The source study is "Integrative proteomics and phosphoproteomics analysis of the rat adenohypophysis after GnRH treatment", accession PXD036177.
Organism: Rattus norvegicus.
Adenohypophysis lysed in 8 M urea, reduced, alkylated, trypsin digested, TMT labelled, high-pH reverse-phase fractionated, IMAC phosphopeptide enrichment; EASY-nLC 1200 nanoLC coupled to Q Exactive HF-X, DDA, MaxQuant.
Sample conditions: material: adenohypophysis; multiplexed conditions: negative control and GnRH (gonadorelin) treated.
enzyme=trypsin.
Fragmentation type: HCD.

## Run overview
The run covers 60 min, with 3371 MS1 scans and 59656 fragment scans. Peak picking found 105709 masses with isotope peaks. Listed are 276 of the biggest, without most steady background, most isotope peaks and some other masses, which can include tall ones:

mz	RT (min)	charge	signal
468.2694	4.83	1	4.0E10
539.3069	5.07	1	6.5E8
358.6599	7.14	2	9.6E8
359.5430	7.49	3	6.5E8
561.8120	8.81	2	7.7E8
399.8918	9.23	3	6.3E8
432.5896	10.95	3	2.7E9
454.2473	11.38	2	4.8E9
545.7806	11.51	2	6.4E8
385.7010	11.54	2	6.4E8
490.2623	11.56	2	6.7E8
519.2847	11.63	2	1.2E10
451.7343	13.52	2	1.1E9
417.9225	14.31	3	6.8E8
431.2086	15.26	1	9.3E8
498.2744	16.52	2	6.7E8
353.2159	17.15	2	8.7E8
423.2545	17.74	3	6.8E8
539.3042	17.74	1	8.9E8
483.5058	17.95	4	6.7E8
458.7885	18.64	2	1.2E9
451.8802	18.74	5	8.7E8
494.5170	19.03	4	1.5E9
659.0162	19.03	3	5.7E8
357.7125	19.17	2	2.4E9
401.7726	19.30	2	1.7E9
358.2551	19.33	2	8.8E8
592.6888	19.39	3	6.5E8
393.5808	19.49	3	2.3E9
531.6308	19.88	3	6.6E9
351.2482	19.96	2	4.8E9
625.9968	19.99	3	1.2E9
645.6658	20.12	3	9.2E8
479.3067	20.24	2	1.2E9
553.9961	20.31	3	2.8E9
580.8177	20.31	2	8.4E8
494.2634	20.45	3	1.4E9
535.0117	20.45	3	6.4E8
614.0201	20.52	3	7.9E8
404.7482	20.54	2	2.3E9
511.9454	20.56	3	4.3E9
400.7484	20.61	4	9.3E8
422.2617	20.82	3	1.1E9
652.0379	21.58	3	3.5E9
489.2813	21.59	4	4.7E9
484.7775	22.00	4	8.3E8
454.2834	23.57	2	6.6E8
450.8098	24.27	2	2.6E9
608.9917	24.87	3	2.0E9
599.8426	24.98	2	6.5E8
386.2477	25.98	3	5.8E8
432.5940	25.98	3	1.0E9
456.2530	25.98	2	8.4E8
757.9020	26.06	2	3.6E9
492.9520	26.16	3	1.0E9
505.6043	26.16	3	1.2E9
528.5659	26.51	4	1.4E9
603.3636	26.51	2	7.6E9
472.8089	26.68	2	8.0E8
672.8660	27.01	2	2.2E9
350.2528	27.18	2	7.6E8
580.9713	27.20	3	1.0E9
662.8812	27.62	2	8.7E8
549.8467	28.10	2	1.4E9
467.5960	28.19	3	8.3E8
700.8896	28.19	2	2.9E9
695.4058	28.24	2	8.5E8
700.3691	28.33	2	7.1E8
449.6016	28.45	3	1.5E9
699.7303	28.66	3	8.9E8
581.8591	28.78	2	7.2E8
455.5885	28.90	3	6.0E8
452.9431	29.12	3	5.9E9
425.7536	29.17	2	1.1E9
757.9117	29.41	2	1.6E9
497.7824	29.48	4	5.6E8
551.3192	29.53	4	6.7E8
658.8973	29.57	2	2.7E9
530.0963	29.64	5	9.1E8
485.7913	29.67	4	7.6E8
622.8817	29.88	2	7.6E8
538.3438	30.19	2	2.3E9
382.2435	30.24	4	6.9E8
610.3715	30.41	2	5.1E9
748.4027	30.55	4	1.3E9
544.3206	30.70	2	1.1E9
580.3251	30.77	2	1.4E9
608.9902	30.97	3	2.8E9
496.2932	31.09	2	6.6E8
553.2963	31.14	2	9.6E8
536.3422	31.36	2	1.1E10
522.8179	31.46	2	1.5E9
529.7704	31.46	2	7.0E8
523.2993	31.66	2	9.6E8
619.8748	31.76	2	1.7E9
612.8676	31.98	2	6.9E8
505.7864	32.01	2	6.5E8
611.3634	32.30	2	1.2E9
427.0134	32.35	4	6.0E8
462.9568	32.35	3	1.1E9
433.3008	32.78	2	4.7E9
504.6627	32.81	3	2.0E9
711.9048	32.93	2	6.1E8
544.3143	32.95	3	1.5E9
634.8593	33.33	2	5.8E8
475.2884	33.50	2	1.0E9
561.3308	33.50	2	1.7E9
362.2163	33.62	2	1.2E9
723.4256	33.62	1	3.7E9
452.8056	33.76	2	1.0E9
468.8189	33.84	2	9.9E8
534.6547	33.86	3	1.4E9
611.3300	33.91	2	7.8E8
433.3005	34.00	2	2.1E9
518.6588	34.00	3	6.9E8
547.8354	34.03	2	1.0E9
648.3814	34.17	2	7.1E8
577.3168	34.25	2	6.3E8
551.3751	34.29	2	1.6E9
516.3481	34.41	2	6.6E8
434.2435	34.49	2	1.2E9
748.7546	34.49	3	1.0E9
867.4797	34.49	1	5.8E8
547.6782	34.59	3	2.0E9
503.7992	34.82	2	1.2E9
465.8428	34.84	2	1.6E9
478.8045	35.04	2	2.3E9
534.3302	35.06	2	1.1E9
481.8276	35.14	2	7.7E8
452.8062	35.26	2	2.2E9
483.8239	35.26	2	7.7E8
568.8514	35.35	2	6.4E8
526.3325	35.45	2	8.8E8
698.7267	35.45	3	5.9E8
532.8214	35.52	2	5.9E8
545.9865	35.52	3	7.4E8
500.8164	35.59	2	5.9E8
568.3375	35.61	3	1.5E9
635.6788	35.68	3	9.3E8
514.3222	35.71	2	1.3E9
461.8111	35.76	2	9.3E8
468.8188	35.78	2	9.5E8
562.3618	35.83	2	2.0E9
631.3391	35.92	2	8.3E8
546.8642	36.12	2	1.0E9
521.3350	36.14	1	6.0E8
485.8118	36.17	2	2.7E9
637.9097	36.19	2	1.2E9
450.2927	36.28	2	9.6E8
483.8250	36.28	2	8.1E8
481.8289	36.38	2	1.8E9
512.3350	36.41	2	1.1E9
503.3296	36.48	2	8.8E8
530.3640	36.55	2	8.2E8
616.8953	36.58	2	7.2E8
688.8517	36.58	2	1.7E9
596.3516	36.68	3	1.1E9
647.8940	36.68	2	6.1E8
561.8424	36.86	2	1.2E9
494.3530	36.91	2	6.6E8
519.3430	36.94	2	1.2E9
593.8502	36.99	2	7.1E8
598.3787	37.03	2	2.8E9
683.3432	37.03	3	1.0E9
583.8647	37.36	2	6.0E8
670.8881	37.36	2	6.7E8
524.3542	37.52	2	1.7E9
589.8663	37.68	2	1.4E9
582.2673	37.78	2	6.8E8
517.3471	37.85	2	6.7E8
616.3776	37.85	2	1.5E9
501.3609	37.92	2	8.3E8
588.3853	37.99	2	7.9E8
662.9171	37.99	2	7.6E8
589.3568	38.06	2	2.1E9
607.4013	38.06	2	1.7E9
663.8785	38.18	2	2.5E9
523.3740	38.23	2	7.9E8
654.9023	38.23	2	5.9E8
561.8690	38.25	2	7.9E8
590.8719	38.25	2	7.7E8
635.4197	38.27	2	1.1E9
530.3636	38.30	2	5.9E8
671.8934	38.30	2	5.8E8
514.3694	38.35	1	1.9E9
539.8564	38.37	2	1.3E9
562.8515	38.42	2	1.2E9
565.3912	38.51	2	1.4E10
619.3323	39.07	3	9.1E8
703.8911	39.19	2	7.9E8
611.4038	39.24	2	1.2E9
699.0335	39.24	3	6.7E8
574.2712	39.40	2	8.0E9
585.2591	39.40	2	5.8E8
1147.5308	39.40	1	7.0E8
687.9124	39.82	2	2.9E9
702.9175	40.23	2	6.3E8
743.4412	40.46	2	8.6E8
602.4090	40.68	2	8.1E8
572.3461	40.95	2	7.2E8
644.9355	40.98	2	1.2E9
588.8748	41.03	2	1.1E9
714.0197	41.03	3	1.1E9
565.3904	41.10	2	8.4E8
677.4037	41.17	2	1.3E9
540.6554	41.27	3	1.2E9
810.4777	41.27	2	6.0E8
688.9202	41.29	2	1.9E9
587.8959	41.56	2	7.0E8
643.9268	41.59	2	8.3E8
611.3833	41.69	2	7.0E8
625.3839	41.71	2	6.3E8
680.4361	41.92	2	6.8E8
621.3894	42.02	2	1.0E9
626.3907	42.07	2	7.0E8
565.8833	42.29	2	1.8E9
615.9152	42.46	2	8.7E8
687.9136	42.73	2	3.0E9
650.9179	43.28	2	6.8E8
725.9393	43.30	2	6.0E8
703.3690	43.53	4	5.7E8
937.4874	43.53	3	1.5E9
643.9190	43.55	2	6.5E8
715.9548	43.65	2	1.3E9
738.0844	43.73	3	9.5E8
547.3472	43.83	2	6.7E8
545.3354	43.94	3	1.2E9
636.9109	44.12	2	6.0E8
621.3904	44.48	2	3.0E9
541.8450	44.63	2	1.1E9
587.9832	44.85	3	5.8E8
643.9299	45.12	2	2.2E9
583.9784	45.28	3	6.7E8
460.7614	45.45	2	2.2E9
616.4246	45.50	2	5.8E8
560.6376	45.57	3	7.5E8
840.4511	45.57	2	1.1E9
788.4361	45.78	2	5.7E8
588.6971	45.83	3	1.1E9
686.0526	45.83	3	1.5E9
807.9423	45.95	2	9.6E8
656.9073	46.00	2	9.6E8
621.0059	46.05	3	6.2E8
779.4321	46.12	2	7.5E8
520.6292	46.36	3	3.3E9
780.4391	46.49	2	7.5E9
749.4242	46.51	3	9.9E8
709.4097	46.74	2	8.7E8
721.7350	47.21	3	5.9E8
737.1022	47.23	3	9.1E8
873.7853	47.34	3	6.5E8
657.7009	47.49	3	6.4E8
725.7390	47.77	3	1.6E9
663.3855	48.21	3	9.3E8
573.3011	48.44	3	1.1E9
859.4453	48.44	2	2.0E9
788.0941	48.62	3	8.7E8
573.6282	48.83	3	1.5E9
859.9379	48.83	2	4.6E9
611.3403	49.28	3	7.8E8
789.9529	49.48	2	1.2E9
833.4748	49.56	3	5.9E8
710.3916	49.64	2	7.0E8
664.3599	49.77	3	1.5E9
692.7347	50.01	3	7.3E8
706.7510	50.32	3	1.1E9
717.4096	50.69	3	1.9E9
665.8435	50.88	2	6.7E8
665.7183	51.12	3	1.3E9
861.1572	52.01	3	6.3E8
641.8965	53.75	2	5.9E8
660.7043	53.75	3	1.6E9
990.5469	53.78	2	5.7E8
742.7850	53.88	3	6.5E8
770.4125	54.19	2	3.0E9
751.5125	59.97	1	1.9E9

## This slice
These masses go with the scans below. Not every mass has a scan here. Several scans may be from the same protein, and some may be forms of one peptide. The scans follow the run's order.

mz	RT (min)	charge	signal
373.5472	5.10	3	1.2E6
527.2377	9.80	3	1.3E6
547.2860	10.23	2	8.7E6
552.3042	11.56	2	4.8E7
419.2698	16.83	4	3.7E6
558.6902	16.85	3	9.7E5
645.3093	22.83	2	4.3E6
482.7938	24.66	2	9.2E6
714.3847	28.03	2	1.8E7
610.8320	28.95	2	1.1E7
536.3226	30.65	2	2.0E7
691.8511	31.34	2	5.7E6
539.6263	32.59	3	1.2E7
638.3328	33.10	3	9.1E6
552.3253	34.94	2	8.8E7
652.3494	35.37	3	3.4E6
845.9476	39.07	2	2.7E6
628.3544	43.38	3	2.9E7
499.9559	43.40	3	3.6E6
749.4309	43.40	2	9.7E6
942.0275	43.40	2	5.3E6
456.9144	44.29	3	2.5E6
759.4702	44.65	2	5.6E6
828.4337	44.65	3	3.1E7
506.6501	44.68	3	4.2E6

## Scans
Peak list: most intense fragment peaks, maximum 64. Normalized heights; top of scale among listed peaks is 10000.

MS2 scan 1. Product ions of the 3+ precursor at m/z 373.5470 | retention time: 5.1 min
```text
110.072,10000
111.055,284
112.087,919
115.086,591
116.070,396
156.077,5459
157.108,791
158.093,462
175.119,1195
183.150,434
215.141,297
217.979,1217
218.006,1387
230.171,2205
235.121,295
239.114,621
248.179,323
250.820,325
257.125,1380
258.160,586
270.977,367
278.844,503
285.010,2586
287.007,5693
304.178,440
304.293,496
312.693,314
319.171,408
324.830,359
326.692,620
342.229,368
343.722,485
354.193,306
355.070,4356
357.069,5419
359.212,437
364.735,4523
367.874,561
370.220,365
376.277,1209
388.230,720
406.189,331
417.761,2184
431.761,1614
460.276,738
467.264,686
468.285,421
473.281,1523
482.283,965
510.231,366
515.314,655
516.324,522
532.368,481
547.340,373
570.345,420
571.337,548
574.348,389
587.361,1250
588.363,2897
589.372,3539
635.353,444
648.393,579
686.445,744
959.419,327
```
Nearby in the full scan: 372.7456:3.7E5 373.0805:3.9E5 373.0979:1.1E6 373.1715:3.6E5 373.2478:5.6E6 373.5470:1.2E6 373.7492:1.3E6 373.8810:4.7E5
Peptide call: (tmt)-ERHPITH, 0.95
Protein: Basement membrane-specific heparan sulfate proteoglycan core protein (Lama1, D4A409)
Ion assignments: 110.072 imm. H | 156.077 y1 | 230.171 cleaved tag | 431.761 b5(2+) | 473.281 b6-18(2+) | 257.125 y2 | 482.283 b6(2+) | 112.087 imm. R-17 | 467.264 y4 | 515.314 b2 | 239.114 y2-18 | 326.692 b3(2+) | 258.160 b2(2+) | 367.874 precursor-17(3+) | 635.353 b3-17 | 359.212 b1

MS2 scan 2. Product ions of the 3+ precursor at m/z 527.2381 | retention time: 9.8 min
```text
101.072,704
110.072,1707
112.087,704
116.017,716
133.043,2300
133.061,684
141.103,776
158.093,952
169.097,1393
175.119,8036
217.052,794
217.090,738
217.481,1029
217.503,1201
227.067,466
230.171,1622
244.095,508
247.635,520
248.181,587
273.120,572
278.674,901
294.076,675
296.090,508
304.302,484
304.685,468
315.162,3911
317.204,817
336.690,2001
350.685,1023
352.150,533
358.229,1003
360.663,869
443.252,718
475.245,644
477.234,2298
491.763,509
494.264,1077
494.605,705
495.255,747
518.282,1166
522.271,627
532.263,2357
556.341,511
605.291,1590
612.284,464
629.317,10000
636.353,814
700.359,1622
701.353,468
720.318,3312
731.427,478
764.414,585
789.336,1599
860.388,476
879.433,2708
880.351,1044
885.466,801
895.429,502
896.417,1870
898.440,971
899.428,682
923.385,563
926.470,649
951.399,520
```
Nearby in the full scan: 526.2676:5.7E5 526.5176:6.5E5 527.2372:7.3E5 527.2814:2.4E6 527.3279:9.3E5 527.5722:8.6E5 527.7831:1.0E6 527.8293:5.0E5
Peptide call: (tmt)-SC(cam)QDC(cam)APGYHR, 0.99
Protein: Basement membrane-specific heparan sulfate proteoglycan core protein (Lama1, D4A409)
Ion assignments: 629.317 y5 | 175.119 y1 | 315.162 y5(2+) | 720.318 b4 | 532.263 y4 | 133.043 imm. C(cam) | 477.234 b2 | 110.072 imm. H | 230.171 cleaved tag | 700.359 y6 | 605.291 b3 | 169.097 AP internal | 880.351 b5 | 350.685 y6(2+) | 158.093 y1-17 | 317.204 b1 | 141.103 AP-28 internal | 101.072 imm. Q | 112.087 imm. R-17 | 475.245 y3 | 951.399 b6 | 244.095 QD internal | 860.388 y7 | 612.284 y5-17

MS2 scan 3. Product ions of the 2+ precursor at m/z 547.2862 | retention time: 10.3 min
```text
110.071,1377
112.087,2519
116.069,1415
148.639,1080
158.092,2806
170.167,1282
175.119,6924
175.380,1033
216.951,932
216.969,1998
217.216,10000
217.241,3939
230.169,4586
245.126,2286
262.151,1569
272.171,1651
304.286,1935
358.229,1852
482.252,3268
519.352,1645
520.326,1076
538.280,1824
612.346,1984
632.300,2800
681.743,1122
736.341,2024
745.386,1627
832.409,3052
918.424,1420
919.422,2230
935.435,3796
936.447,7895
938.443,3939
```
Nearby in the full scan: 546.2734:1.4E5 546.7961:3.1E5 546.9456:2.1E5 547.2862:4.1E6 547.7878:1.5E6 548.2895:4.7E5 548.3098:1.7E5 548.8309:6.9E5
Peptide call: (tmt)-QNC(cam)LSSR, 0.75; or something unlisted, 0.25
Protein: Basement membrane-specific heparan sulfate proteoglycan core protein (Lama1, D4A409), if the peptide is right
Ion assignments: 175.119 y1 | 230.169 cleaved tag | 158.092 y1-17 | 632.300 b3 | 112.087 imm. R-17 | 245.126 y2-17 | 736.341 y6 | 358.229 b1 | 538.280 precursor-18(2+) | 745.386 b4 | 262.151 y2

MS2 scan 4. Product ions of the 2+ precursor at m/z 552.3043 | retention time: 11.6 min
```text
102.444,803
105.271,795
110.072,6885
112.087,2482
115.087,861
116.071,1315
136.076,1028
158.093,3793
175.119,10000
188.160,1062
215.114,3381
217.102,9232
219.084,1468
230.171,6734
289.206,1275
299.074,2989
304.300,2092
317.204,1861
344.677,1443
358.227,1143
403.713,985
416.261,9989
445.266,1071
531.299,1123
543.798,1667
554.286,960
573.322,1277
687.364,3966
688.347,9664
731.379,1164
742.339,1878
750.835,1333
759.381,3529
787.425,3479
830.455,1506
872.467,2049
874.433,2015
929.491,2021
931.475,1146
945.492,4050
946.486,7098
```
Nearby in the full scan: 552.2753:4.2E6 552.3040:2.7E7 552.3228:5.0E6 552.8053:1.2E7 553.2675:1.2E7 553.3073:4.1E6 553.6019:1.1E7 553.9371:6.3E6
Peptide call: (tmt)-SQQDALGR, 0.99
Protein: Basement membrane-specific heparan sulfate proteoglycan core protein (Lama1, D4A409)
Ion assignments: 175.119 y1 | 416.261 y4 | 688.347 b4 | 230.171 cleaved tag | 158.093 y1-17 | 759.381 b5 | 215.114 y2-17 | 112.087 imm. R-17 | 872.467 b6 | 929.491 b7 | 317.204 b1 | 543.798 precursor-17(2+) | 573.322 b3 | 289.206 a1 | 531.299 y5 | 445.266 b2

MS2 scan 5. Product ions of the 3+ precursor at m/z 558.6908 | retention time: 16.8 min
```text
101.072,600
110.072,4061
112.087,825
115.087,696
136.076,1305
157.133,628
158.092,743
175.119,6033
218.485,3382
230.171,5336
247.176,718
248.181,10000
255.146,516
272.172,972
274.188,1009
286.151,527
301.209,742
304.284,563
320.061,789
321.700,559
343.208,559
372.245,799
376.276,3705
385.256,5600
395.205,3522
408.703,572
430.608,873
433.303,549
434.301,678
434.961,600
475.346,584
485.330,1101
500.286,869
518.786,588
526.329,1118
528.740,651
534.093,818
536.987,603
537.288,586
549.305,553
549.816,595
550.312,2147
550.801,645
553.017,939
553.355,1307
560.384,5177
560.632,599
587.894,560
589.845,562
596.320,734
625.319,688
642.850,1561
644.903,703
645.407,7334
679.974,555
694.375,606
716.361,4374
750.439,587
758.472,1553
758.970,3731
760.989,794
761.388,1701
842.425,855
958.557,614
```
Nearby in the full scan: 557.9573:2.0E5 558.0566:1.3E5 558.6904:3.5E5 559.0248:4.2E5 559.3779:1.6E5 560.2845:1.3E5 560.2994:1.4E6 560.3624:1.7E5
Peptide call: (tmt)-TK(tmt)K(tmt)EDIPR, 0.95
Protein: Translocating chain-associated membrane protein 1 (Tram1, Q5XI41)
Ion assignments: 645.407 b5(2+) | 175.119 y1 | 385.256 y3 | 230.171 cleaved tag | 553.355 precursor-17(3+)+i | 272.172 y2 | 553.017 precursor-17(3+) | 500.286 y4 | 112.087 imm. R-17 | 158.092 y1-17 | 587.894 b4(2+) | 255.146 y2-17

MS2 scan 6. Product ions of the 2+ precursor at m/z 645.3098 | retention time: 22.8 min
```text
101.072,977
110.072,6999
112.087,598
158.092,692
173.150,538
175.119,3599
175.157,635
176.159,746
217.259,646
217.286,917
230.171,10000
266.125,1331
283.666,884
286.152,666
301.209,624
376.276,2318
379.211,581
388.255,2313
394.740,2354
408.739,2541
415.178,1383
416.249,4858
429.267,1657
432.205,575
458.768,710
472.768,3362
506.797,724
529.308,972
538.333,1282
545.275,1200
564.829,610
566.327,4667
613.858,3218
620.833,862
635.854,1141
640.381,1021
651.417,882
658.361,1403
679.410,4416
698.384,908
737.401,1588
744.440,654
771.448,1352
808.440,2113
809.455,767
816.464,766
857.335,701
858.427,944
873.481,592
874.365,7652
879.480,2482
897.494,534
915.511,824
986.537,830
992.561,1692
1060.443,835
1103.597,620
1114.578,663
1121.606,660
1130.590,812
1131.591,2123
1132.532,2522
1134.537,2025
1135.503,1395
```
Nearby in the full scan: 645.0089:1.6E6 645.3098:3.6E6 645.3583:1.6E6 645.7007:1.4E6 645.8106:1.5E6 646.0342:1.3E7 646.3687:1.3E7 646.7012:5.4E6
Peptide call: (tmt)-WPGQC(cam)PC(cam)R, 0.95
Protein: Basement membrane-specific heparan sulfate proteoglycan core protein (Lama1, D4A409)
Ion assignments: 230.171 cleaved tag | 874.365 y7 | 416.249 b1 | 175.119 y1 | 388.255 a1 | 415.178 y3-17 | 101.072 imm. Q | 858.427 b5 | 698.384 b4 | 857.335 y7-17 | 158.092 y1-17 | 112.087 imm. R-17 | 432.205 y3
Likely also present: (tmt)-GEEILSGAQR/2 at m/z 644.86, with 545.275 b3 | 658.361 b4 | 744.440 y7 | 771.448 b5 | 873.481 y8 | 986.537 b8

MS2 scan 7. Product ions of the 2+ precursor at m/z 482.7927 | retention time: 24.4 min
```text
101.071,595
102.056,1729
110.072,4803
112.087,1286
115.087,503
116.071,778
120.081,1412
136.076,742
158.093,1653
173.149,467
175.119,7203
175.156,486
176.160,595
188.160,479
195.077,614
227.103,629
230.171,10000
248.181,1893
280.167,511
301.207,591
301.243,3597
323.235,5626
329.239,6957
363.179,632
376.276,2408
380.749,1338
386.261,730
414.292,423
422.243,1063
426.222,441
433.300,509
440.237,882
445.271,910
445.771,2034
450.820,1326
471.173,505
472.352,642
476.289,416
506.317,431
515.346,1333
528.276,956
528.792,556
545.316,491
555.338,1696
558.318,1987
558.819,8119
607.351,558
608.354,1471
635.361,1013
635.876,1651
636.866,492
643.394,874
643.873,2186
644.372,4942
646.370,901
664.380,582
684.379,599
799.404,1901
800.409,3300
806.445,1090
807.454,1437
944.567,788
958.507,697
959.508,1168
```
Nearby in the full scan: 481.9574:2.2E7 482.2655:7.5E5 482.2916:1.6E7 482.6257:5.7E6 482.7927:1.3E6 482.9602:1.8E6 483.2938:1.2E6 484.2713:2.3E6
Peptide call: (tmt)-AGTFALR, 0.70; or something unlisted, 0.30
Protein: Basement membrane-specific heparan sulfate proteoglycan core protein (Lama1, D4A409), if the peptide is right
Ion assignments: 230.171 cleaved tag | 175.119 y1 | 158.093 y1-17 | 120.081 imm. F | 112.087 imm. R-17 | 646.370 y6-18 | 301.207 b1 | 664.380 y6 | 607.351 y5 | 506.317 y4

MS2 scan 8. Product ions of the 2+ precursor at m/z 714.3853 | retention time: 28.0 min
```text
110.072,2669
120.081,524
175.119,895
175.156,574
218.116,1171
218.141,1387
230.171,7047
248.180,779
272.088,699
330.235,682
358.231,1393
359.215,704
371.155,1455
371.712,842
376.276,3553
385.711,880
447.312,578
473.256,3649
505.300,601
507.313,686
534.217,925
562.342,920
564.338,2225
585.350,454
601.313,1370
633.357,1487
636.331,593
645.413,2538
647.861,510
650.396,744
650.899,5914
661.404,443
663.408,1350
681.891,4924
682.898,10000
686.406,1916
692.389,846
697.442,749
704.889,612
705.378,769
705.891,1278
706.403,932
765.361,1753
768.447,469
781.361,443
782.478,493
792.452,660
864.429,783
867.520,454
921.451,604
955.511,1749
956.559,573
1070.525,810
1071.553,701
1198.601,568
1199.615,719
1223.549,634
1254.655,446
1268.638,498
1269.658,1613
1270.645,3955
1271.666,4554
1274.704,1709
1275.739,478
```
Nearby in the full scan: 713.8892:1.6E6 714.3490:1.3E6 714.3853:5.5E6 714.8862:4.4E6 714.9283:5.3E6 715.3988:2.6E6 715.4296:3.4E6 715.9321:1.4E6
Peptide call: (tmt)-QDYEVGMK(tmt), 0.99
Protein: Basement membrane-specific heparan sulfate proteoglycan core protein (Lama1, D4A409)
Ion assignments: 230.171 cleaved tag | 473.256 b2 | 376.276 y1 | 564.338 y3 | 765.361 b4 | 955.511 y6 | 358.231 b1 | 663.408 y4 | 1070.525 y7 | 864.429 b5 | 705.378 precursor-18(2+) | 507.313 y2 | 330.235 a1 | 792.452 y5 | 921.451 b6

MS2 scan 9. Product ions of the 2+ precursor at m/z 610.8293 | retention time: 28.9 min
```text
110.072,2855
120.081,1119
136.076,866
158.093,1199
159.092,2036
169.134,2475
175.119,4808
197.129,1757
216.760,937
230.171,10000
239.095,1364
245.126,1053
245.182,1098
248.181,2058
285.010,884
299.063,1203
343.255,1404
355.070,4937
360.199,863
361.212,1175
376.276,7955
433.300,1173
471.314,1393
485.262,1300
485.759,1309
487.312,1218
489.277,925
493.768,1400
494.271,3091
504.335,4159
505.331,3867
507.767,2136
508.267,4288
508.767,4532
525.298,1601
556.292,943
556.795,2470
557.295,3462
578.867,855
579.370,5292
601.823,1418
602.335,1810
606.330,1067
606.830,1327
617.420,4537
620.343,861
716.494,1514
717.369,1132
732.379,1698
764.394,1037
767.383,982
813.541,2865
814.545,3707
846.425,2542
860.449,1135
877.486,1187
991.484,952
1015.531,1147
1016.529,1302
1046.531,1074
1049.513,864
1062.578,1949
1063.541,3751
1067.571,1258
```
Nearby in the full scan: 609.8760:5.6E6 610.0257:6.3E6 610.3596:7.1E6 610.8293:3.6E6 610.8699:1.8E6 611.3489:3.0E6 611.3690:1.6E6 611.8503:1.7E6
Peptide call: (tmt)-MLEENLSR, 0.90
Protein: Basement membrane-specific heparan sulfate proteoglycan core protein (Lama1, D4A409)
Ion assignments: 230.171 cleaved tag | 175.119 y1 | 846.425 b5 | 732.379 b4 | 601.823 precursor-18(2+) | 158.093 y1-17 | 361.212 b1 | 860.449 y7 | 1046.531 b7 | 245.126 y2-17 | 489.277 y4

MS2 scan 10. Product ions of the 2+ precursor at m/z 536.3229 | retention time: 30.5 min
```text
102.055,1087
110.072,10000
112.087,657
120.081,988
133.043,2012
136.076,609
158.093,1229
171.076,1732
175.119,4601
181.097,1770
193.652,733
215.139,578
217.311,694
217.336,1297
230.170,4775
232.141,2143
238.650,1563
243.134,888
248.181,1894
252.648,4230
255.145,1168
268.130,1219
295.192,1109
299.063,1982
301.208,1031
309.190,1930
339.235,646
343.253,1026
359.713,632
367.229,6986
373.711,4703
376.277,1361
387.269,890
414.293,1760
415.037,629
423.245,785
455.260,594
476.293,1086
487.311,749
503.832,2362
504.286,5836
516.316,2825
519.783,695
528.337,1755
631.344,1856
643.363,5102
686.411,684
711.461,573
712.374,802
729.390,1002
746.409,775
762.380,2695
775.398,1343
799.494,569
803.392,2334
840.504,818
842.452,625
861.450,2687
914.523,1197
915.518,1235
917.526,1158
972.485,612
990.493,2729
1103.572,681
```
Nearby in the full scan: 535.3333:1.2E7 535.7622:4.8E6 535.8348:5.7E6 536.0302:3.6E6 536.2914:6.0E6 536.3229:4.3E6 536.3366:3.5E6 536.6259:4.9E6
Peptide call: (tmt)-LGPLTEGR, 0.90
Protein: Basement membrane-specific heparan sulfate proteoglycan core protein (Lama1, D4A409)
Ion assignments: 230.170 cleaved tag | 175.119 y1 | 232.141 y2 | 158.093 y1-17 | 102.055 imm. E | 343.253 b1 | 729.390 y7 | 840.504 b6 | 112.087 imm. R-17 | 711.461 b5

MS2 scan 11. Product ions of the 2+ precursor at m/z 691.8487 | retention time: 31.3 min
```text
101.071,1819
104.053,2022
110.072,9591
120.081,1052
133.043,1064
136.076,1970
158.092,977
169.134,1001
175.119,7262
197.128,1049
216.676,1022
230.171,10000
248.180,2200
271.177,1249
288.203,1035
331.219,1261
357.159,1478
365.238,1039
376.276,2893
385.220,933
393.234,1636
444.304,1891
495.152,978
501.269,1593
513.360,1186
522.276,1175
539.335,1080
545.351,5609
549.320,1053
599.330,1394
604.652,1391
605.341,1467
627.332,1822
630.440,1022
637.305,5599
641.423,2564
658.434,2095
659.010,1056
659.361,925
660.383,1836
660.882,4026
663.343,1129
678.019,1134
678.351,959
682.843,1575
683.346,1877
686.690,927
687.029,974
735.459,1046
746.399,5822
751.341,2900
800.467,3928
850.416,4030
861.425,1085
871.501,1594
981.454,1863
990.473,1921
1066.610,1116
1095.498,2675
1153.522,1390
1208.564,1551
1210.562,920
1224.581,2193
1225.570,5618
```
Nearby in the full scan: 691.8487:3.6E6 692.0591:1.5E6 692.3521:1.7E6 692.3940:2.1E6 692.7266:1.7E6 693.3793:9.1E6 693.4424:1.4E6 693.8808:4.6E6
Peptide call: (tmt)-YEN(deam)NVMNIR, 0.99
Protein: Protein phosphatase 3 catalytic subunit alpha (Ppp3ca, P63329) (or a close relative)
Ion assignments: 230.171 cleaved tag | 175.119 y1 | 746.399 y6 | 637.305 b3 | 850.416 b5 | 751.341 b4 | 1095.498 b7 | 104.053 imm. M | 136.076 imm. Y | 990.473 y8 | 683.346 precursor-18(2+)+i | 981.454 b6 | 393.234 b1 | 682.843 precursor-18(2+) | 271.177 y2-17 | 522.276 b2 | 861.425 y7 | 365.238 a1 | 288.203 y2 | 158.092 y1-17 | 385.220 y3-17

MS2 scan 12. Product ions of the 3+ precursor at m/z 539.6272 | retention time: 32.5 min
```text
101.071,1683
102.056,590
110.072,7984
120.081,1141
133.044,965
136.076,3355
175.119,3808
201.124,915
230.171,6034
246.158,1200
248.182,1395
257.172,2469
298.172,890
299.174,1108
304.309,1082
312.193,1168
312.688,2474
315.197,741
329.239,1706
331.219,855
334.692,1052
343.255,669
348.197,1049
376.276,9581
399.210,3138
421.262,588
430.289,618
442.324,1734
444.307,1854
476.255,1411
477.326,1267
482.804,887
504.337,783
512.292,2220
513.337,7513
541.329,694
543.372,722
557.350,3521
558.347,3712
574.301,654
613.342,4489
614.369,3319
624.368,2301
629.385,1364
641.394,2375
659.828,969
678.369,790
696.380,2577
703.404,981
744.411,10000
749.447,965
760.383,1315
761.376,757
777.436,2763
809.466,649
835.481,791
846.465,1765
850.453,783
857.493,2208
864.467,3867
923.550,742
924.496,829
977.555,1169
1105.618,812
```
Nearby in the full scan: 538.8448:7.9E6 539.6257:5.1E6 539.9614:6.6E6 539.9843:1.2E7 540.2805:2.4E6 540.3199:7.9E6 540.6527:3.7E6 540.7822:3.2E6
Peptide call: (tmt)-TLNADLM(ox)TLSHR, 0.99
Protein: Basement membrane-specific heparan sulfate proteoglycan core protein (Lama1, D4A409)
Ion assignments: 744.411 b5 | 110.072 imm. H | 230.171 cleaved tag | 613.342 y5 | 175.119 y1 | 558.347 b3 | 399.210 y3 | 696.380 y6-64 | 512.292 y4 | 857.493 b6 | 444.307 b2 | 629.385 b4 | 760.383 y6 | 299.174 LNA internal | 298.172 y5-18(2+) | 331.219 b1 | 924.496 y8-64 | 809.466 y7-64

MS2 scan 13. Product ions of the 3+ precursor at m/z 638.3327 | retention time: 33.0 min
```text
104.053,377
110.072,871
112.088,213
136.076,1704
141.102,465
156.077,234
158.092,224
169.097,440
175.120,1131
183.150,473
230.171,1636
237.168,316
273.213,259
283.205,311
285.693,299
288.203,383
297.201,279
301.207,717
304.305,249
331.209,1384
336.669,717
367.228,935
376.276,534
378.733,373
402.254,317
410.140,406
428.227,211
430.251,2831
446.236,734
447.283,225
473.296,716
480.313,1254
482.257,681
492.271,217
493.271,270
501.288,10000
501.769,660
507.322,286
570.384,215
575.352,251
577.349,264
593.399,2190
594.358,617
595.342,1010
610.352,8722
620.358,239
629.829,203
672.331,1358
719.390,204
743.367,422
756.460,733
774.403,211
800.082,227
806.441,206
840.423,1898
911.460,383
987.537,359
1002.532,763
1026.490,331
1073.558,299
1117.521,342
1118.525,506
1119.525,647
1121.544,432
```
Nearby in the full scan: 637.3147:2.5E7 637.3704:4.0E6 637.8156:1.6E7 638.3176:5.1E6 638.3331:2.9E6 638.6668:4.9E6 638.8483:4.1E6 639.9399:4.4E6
Peptide call: (tmt)-HIIYMDAPAPEN(deam)GVR, 0.99
Protein: Basement membrane-specific heparan sulfate proteoglycan core protein (Lama1, D4A409)
Ion assignments: 593.399 b3 | 840.423 y8 | 136.076 imm. Y | 230.171 cleaved tag | 331.209 y3 | 672.331 y6 | 480.313 b2 | 175.120 y1 | 367.228 b1 | 110.072 imm. H | 1002.532 b6 | 446.236 y4 | 756.460 b4 | 336.669 y6(2+) | 501.769 b6(2+) | 743.367 y7 | 410.140 YMD internal | 911.460 y9 | 104.053 imm. M | 378.733 b4(2+) | 1026.490 y10 | 1073.558 b7 | 297.201 b3(2+) | 158.092 y1-17 | 112.088 imm. R-17 | 428.227 y4-18

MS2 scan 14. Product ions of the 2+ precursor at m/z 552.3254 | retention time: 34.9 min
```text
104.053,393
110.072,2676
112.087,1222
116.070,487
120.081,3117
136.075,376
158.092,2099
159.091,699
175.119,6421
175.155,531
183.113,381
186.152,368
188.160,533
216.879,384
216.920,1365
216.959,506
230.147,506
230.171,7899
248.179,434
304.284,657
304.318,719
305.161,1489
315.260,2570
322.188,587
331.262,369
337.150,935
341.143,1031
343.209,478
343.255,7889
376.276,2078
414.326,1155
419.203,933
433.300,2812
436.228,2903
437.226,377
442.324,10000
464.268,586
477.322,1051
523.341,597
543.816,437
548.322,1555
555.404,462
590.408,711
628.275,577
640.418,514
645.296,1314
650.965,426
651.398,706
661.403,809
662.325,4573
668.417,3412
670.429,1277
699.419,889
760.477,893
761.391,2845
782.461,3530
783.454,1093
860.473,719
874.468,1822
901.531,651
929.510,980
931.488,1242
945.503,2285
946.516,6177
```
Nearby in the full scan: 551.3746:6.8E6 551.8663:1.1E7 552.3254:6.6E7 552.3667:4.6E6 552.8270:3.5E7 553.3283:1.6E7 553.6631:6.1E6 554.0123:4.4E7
Peptide call: (tmt)-LVPENFR, 0.95
Protein: Basement membrane-specific heparan sulfate proteoglycan core protein (Lama1, D4A409)
Ion assignments: 442.324 b2 | 230.171 cleaved tag | 343.255 b1 | 175.119 y1 | 662.325 y5 | 782.461 b5 | 668.417 b4 | 120.081 imm. F | 436.228 y3 | 761.391 y6 | 315.260 a1 | 158.092 y1-17 | 305.161 y2-17 | 645.296 y5-17 | 112.087 imm. R-17 | 414.326 a2 | 341.143 PEN internal | 419.203 y3-17 | 322.188 y2 | 543.816 precursor-17(2+)

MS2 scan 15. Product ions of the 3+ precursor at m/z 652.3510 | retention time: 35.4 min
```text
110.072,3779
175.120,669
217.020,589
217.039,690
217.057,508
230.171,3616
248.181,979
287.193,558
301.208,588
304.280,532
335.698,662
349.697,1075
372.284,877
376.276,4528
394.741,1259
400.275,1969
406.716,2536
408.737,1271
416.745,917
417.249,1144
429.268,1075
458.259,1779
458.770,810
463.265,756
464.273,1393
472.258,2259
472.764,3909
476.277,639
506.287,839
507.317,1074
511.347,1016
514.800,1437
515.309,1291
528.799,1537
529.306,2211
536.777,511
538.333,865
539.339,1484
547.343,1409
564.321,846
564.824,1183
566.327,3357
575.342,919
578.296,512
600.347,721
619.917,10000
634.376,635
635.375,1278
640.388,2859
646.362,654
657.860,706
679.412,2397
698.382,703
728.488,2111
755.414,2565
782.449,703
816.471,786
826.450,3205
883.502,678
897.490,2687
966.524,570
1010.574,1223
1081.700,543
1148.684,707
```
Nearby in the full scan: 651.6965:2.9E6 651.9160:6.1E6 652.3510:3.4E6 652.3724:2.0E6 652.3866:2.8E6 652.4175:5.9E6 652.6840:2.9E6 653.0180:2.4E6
Peptide call: (tmt)-AYPHNLM(ox)TFQMK(tmt), 0.99
Protein: Translocating chain-associated membrane protein 1 (Tram1, Q5XI41)
Ion assignments: 376.276 y1 | 110.072 imm. H | 230.171 cleaved tag | 406.716 b5(2+) | 464.273 b2 | 635.375 y3 | 349.697 b4(2+) | 507.317 y2 | 782.449 y4 | 698.382 b4 | 301.208 b1 | 966.524 y6-64 | 578.296 b8-18(2+) | 536.777 b7(2+)
Likely also present: (tmt)-AQHLHQLAADTYK(tmt)/3 at m/z 652.04, with 429.268 b2 | 539.339 y2 | 566.327 b3 | 640.388 y3 | 679.412 b4 | 755.414 y4 | 816.471 b5 | 826.450 y5 | 897.490 y6 | 1010.574 y7

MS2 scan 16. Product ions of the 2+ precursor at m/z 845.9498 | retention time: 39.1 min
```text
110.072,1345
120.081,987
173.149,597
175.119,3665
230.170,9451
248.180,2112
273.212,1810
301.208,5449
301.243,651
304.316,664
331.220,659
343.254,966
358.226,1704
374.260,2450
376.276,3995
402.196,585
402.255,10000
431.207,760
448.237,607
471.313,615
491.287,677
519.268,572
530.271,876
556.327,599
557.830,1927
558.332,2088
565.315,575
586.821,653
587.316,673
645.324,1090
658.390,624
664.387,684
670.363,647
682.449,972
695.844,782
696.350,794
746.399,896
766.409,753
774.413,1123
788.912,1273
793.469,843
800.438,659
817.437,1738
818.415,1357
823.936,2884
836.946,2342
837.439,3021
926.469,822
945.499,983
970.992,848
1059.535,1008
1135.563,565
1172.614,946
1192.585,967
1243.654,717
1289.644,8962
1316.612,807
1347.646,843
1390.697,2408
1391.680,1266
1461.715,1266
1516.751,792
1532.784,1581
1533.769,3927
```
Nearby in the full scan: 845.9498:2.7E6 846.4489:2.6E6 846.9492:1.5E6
Peptide call: (tmt)-ATPGGGFQNIAC(cam)LR, 0.99
Protein: tRNA (guanine-N(7)-)-methyltransferase (Mettl1, M0R637)
Ion assignments: 402.255 b2 | 230.170 cleaved tag | 1289.644 y12 | 301.208 b1 | 175.119 y1 | 837.439 precursor-17(2+) | 374.260 a2 | 1390.697 y13 | 836.946 precursor-18(2+) | 273.212 a1 | 817.437 b7 | 645.324 y12(2+) | 1059.535 b9 | 120.081 imm. F | 945.499 b8 | 1192.585 y11 | 1172.614 b10 | 746.399 y6 | 696.350 y13(2+)+i | 1516.751 b13 | 695.844 y13(2+) | 431.207 y3-17 | 1243.654 b11 | 670.363 b6 | 471.313 a3 | 448.237 y3 | 556.327 b4 | 519.268 y4 | 1135.563 y10

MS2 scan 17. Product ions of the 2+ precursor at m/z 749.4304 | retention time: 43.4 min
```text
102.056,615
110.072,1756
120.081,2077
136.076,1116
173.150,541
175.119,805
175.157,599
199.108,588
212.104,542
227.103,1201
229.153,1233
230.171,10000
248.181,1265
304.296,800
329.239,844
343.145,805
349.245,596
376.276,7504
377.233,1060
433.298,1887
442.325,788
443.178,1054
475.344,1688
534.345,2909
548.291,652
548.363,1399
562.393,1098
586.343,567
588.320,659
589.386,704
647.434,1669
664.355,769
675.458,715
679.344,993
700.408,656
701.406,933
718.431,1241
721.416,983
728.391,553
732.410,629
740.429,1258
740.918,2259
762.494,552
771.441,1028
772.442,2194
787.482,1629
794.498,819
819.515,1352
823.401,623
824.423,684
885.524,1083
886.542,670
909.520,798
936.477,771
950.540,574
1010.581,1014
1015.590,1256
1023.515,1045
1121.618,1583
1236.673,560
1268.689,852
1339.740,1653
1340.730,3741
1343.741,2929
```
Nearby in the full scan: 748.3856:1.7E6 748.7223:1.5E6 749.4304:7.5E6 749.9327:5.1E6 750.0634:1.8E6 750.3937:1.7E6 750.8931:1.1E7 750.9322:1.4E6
Peptide call: (tmt)-FGNMGSLSVK(tmt), 0.99
Protein: Basement membrane-specific heparan sulfate proteoglycan core protein (Lama1, D4A409)
Ion assignments: 230.171 cleaved tag | 376.276 y1 | 740.918 precursor-17(2+) | 120.081 imm. F | 475.344 y2 | 1121.618 y9 | 819.515 y6 | 740.429 precursor-18(2+) | 377.233 b1 | 1023.515 b8 | 679.344 b4 | 936.477 b7 | 675.458 y4 | 823.401 b6 | 349.245 a1 | 950.540 y7 | 762.494 y5

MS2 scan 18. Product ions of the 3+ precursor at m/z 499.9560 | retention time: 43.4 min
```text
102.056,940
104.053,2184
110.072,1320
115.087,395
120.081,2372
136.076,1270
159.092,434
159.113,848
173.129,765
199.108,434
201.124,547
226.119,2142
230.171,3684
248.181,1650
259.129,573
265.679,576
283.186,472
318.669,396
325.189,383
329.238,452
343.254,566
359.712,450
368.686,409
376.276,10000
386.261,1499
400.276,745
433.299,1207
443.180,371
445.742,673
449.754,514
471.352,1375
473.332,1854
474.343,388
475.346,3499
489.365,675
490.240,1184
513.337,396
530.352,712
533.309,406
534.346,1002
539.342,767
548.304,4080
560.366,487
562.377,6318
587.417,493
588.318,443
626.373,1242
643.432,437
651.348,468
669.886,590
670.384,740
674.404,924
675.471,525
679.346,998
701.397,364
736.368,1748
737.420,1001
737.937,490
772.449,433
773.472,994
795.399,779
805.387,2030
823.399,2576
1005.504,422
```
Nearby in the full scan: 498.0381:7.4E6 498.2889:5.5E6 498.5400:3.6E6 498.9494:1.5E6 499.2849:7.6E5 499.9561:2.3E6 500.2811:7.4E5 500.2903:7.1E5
Same neutral mass as scan 17, in a different charge state and at about the same time. The peaks in common include that scan's b4, b6, y1 and y2.
Peptide call: (tmt)-FGNMGSLSVK(tmt), 0.99
Protein: Basement membrane-specific heparan sulfate proteoglycan core protein (Lama1, D4A409)
Ion assignments: 376.276 y1 | 562.377 y3 | 548.304 b3 | 230.171 cleaved tag | 475.346 y2 | 823.399 b6 | 120.081 imm. F | 104.053 imm. M | 805.387 b6-18 | 736.368 b5 | 679.346 b4 | 795.399 a6 | 173.129 SL-28 internal | 201.124 SL internal | 651.348 a4 | 1005.504 b8-18

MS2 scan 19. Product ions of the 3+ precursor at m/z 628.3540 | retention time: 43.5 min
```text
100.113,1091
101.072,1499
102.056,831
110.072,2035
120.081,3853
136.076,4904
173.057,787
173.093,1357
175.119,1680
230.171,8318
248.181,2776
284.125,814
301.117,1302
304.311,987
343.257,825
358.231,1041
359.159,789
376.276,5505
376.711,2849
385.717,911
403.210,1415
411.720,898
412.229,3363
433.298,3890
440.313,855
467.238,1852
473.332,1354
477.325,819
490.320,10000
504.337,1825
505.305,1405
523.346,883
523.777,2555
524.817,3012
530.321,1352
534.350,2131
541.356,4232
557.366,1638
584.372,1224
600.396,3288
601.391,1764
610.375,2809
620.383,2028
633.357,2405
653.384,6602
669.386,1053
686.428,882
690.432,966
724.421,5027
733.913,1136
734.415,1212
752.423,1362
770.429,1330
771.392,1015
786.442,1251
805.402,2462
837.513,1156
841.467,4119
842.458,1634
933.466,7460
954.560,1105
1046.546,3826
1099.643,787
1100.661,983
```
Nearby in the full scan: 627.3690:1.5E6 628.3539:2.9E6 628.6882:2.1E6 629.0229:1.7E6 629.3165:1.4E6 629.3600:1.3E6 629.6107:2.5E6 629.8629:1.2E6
Peptide call: (tmt)-QFQGDQLLAYGGK(tmt), 0.99
Protein: Basement membrane-specific heparan sulfate proteoglycan core protein (Lama1, D4A409)
Ion assignments: 490.320 y3 | 230.171 cleaved tag | 933.466 b6 | 653.384 y4 | 376.276 y1 | 724.421 y5 | 136.076 imm. Y | 433.298 y2 | 120.081 imm. F | 1046.546 b7 | 805.402 b5 | 633.357 b3 | 101.072 imm. Q | 301.117 QGD internal | 837.513 y6 | 358.231 b1 | 173.057 GD internal

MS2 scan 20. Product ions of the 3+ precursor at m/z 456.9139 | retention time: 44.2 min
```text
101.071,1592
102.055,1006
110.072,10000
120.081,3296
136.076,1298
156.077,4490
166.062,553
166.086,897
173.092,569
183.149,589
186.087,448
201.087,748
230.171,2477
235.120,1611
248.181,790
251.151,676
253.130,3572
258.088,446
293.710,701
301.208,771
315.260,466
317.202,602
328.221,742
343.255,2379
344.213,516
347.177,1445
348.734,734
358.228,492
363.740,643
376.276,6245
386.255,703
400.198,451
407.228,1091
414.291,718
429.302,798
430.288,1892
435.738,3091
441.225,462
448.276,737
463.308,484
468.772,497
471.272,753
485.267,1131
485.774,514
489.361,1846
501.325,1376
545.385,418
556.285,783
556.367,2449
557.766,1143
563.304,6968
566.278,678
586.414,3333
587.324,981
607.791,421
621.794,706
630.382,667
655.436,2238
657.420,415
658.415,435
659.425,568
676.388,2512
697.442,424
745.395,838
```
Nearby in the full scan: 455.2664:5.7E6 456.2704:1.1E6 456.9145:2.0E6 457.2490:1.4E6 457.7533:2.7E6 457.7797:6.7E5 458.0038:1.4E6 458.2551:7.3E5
Peptide call: (tmt)-AFDLHGVFPH, 0.99
Protein: Basement membrane-specific heparan sulfate proteoglycan core protein (Lama1, D4A409)
Ion assignments: 110.072 imm. H | 563.304 b3 | 156.077 y1 | 253.130 y2 | 120.081 imm. F | 435.738 b6(2+) | 676.388 b4 | 230.171 cleaved tag | 235.120 y2-18 | 347.177 y6(2+) | 407.228 b5(2+) | 556.285 y5 | 301.208 b1 | 448.276 b2 | 251.151 LH internal | 441.225 HGVF internal | 400.198 y3

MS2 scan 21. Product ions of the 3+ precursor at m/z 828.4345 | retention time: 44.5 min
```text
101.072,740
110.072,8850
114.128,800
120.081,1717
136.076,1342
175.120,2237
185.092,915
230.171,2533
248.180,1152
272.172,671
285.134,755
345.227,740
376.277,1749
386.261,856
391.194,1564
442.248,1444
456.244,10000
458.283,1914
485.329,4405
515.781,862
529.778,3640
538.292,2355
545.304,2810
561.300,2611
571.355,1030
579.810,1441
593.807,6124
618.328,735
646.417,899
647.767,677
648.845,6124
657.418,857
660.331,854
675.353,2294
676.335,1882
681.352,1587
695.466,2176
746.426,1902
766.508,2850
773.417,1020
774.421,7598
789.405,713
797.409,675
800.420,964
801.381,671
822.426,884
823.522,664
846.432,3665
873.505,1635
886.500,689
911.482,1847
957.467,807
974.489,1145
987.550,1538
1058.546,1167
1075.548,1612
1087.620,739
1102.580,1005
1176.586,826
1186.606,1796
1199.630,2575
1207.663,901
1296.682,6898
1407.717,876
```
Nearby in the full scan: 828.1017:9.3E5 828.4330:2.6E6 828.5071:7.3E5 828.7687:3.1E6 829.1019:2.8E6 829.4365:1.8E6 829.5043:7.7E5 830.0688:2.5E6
Peptide call: (tmt)-GTTEGVHFQPPDTLLDAEAVR isolated at M+1, 0.99
Protein: Basement membrane-specific heparan sulfate proteoglycan core protein (Lama1, D4A409)
Ion assignments: 456.244 b7(2+) | 110.072 imm. H | 774.421 b6 | 1296.682 y12 | 593.807 b9(2+) | 648.845 y12(2+) | 846.432 b14-18(2+) | 529.778 b8(2+) | 545.304 y5 | 1199.630 y11 | 230.171 cleaved tag | 675.353 b5 | 175.120 y1 | 746.426 a6 | 911.482 b7 | 1186.606 b9 | 120.081 imm. F | 987.550 y9 | 1058.546 b8 | 773.417 y7 | 1102.580 y10 | 822.426 precursor-17(3+) | 1407.717 y13-17 | 660.331 y6 | 285.134 HF internal | 101.072 imm. Q | 345.227 y3 | 618.328 b4 | 886.500 y8

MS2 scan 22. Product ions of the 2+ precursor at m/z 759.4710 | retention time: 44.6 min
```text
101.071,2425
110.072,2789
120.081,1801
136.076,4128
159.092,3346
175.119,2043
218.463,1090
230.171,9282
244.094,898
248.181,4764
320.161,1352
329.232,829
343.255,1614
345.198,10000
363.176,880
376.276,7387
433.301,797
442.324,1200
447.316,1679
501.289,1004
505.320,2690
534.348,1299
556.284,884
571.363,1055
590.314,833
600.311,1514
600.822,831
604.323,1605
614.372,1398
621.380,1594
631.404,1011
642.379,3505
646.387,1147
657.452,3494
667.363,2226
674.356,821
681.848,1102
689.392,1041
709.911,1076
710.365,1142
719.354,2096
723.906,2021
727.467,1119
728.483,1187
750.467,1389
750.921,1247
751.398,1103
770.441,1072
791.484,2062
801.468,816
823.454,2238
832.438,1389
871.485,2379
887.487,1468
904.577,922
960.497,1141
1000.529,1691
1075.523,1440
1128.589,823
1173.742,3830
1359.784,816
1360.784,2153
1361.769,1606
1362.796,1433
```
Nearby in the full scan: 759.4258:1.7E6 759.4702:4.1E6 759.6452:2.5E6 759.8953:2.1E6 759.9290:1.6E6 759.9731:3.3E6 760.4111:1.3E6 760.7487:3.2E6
Peptide call: (tmt)-N(deam)GVLLGISSAK(tmt), 0.99
Protein: Basement membrane-specific heparan sulfate proteoglycan core protein (Lama1, D4A409)
Ion assignments: 345.198 b1 | 230.171 cleaved tag | 376.276 y1 | 1173.742 y10 | 791.484 y6 | 447.316 y2 | 621.380 y4 | 614.372 b4 | 750.467 precursor-18(2+) | 534.348 y3 | 727.467 b5 | 501.289 b3 | 904.577 y7

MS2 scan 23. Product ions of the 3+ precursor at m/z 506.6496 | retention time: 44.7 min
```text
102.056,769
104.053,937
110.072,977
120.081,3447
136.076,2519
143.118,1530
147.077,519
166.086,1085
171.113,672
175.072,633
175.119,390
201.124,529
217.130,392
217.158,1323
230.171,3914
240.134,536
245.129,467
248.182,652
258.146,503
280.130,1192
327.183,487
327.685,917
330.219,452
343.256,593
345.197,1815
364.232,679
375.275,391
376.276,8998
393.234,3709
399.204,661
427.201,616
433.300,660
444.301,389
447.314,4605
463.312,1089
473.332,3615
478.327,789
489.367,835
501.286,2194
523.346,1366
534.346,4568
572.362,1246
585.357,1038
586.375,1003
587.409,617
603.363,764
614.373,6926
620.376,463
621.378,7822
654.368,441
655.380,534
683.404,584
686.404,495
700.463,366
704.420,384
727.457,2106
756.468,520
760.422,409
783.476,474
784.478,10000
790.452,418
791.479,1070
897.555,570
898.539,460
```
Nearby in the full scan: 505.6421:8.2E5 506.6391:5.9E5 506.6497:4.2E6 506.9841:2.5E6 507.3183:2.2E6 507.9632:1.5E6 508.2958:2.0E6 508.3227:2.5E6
Same neutral mass as scan 22, in a different charge state and at about the same time. Shared peaks include that scan's b3, b4, b5, y1, y2, y3, y4 and y6.
Peptide call: (tmt)-N(deam)GVLLGISSAK(tmt), 0.99
Protein: Basement membrane-specific heparan sulfate proteoglycan core protein (Lama1, D4A409)
Ion assignments: 784.478 b6 | 376.276 y1 | 621.378 y4 | 614.373 b4 | 447.314 y2 | 534.346 y3 | 230.171 cleaved tag | 501.286 b3 | 727.457 b5 | 345.197 b1 | 143.118 LG-28 internal | 791.479 y6 | 586.375 a4 | 603.363 y4-18 | 171.113 LG internal | 175.072 SS internal | 897.555 b7 | 240.134 GIS-18 internal | 201.124 IS internal | 147.077 SS-28 internal | 258.146 GIS internal

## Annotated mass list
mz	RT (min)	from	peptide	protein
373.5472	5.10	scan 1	(tmt)-ERHPITH	Lama1
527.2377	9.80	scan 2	(tmt)-SC(cam)QDC(cam)APGYHR	Lama1
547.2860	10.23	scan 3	(tmt)-QNC(cam)LSSR (uncertain)	Lama1, if the peptide is right
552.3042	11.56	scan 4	(tmt)-SQQDALGR	Lama1
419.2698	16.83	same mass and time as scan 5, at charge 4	(tmt)-TK(tmt)K(tmt)EDIPR	Tram1
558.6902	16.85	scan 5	(tmt)-TK(tmt)K(tmt)EDIPR	Tram1
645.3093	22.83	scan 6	(tmt)-WPGQC(cam)PC(cam)R	Lama1
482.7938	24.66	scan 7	(tmt)-AGTFALR (uncertain)	Lama1, if the peptide is right
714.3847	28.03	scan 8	(tmt)-QDYEVGMK(tmt)	Lama1
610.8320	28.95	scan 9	(tmt)-MLEENLSR	Lama1
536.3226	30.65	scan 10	(tmt)-LGPLTEGR	Lama1
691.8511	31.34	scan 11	(tmt)-YEN(deam)NVMNIR	Ppp3ca (or a close relative)
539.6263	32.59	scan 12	(tmt)-TLNADLM(ox)TLSHR	Lama1
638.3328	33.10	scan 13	(tmt)-HIIYMDAPAPEN(deam)GVR	Lama1
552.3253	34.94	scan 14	(tmt)-LVPENFR	Lama1
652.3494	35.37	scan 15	(tmt)-AYPHNLM(ox)TFQMK(tmt)	Tram1
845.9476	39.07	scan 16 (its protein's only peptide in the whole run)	(tmt)-ATPGGGFQNIAC(cam)LR	Mettl1 (rests on one peptide)
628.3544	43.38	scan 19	(tmt)-QFQGDQLLAYGGK(tmt)	Lama1
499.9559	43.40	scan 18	(tmt)-FGNMGSLSVK(tmt)	Lama1
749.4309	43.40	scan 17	(tmt)-FGNMGSLSVK(tmt)	Lama1
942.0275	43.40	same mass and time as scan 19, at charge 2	(tmt)-QFQGDQLLAYGGK(tmt)	Lama1
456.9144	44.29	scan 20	(tmt)-AFDLHGVFPH	Lama1
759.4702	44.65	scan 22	(tmt)-N(deam)GVLLGISSAK(tmt)	Lama1
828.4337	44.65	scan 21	(tmt)-GTTEGVHFQPPDTLLDAEAVR isolated at M+1	Lama1
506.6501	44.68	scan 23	(tmt)-N(deam)GVLLGISSAK(tmt)	Lama1

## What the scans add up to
- Scans 1, 2, 4, 6, 8, 9, 10, 12, 13, 14, 17, 18, 19, 20, 21, 22 and 23: 15 peptides of Basement membrane-specific heparan sulfate proteoglycan core protein (Lama1, D4A409). These scans cover residues 85-91, 240-251, 430-437, 548-555, 647-653, 1196-1216, 1231-1243, 1275-1297, 1379-1389, 2097-2104, 2216-2225, 2615-2622, 2934-2944 and 3067-3076 of its 3083 residues. Scans 3 and 7 may belong here too.
- Scans 5 and 15: 2 peptides of Translocating chain-associated membrane protein 1 (Tram1, Q5XI41). These scans cover residues 155-166 and 188-195 of its 374 residues.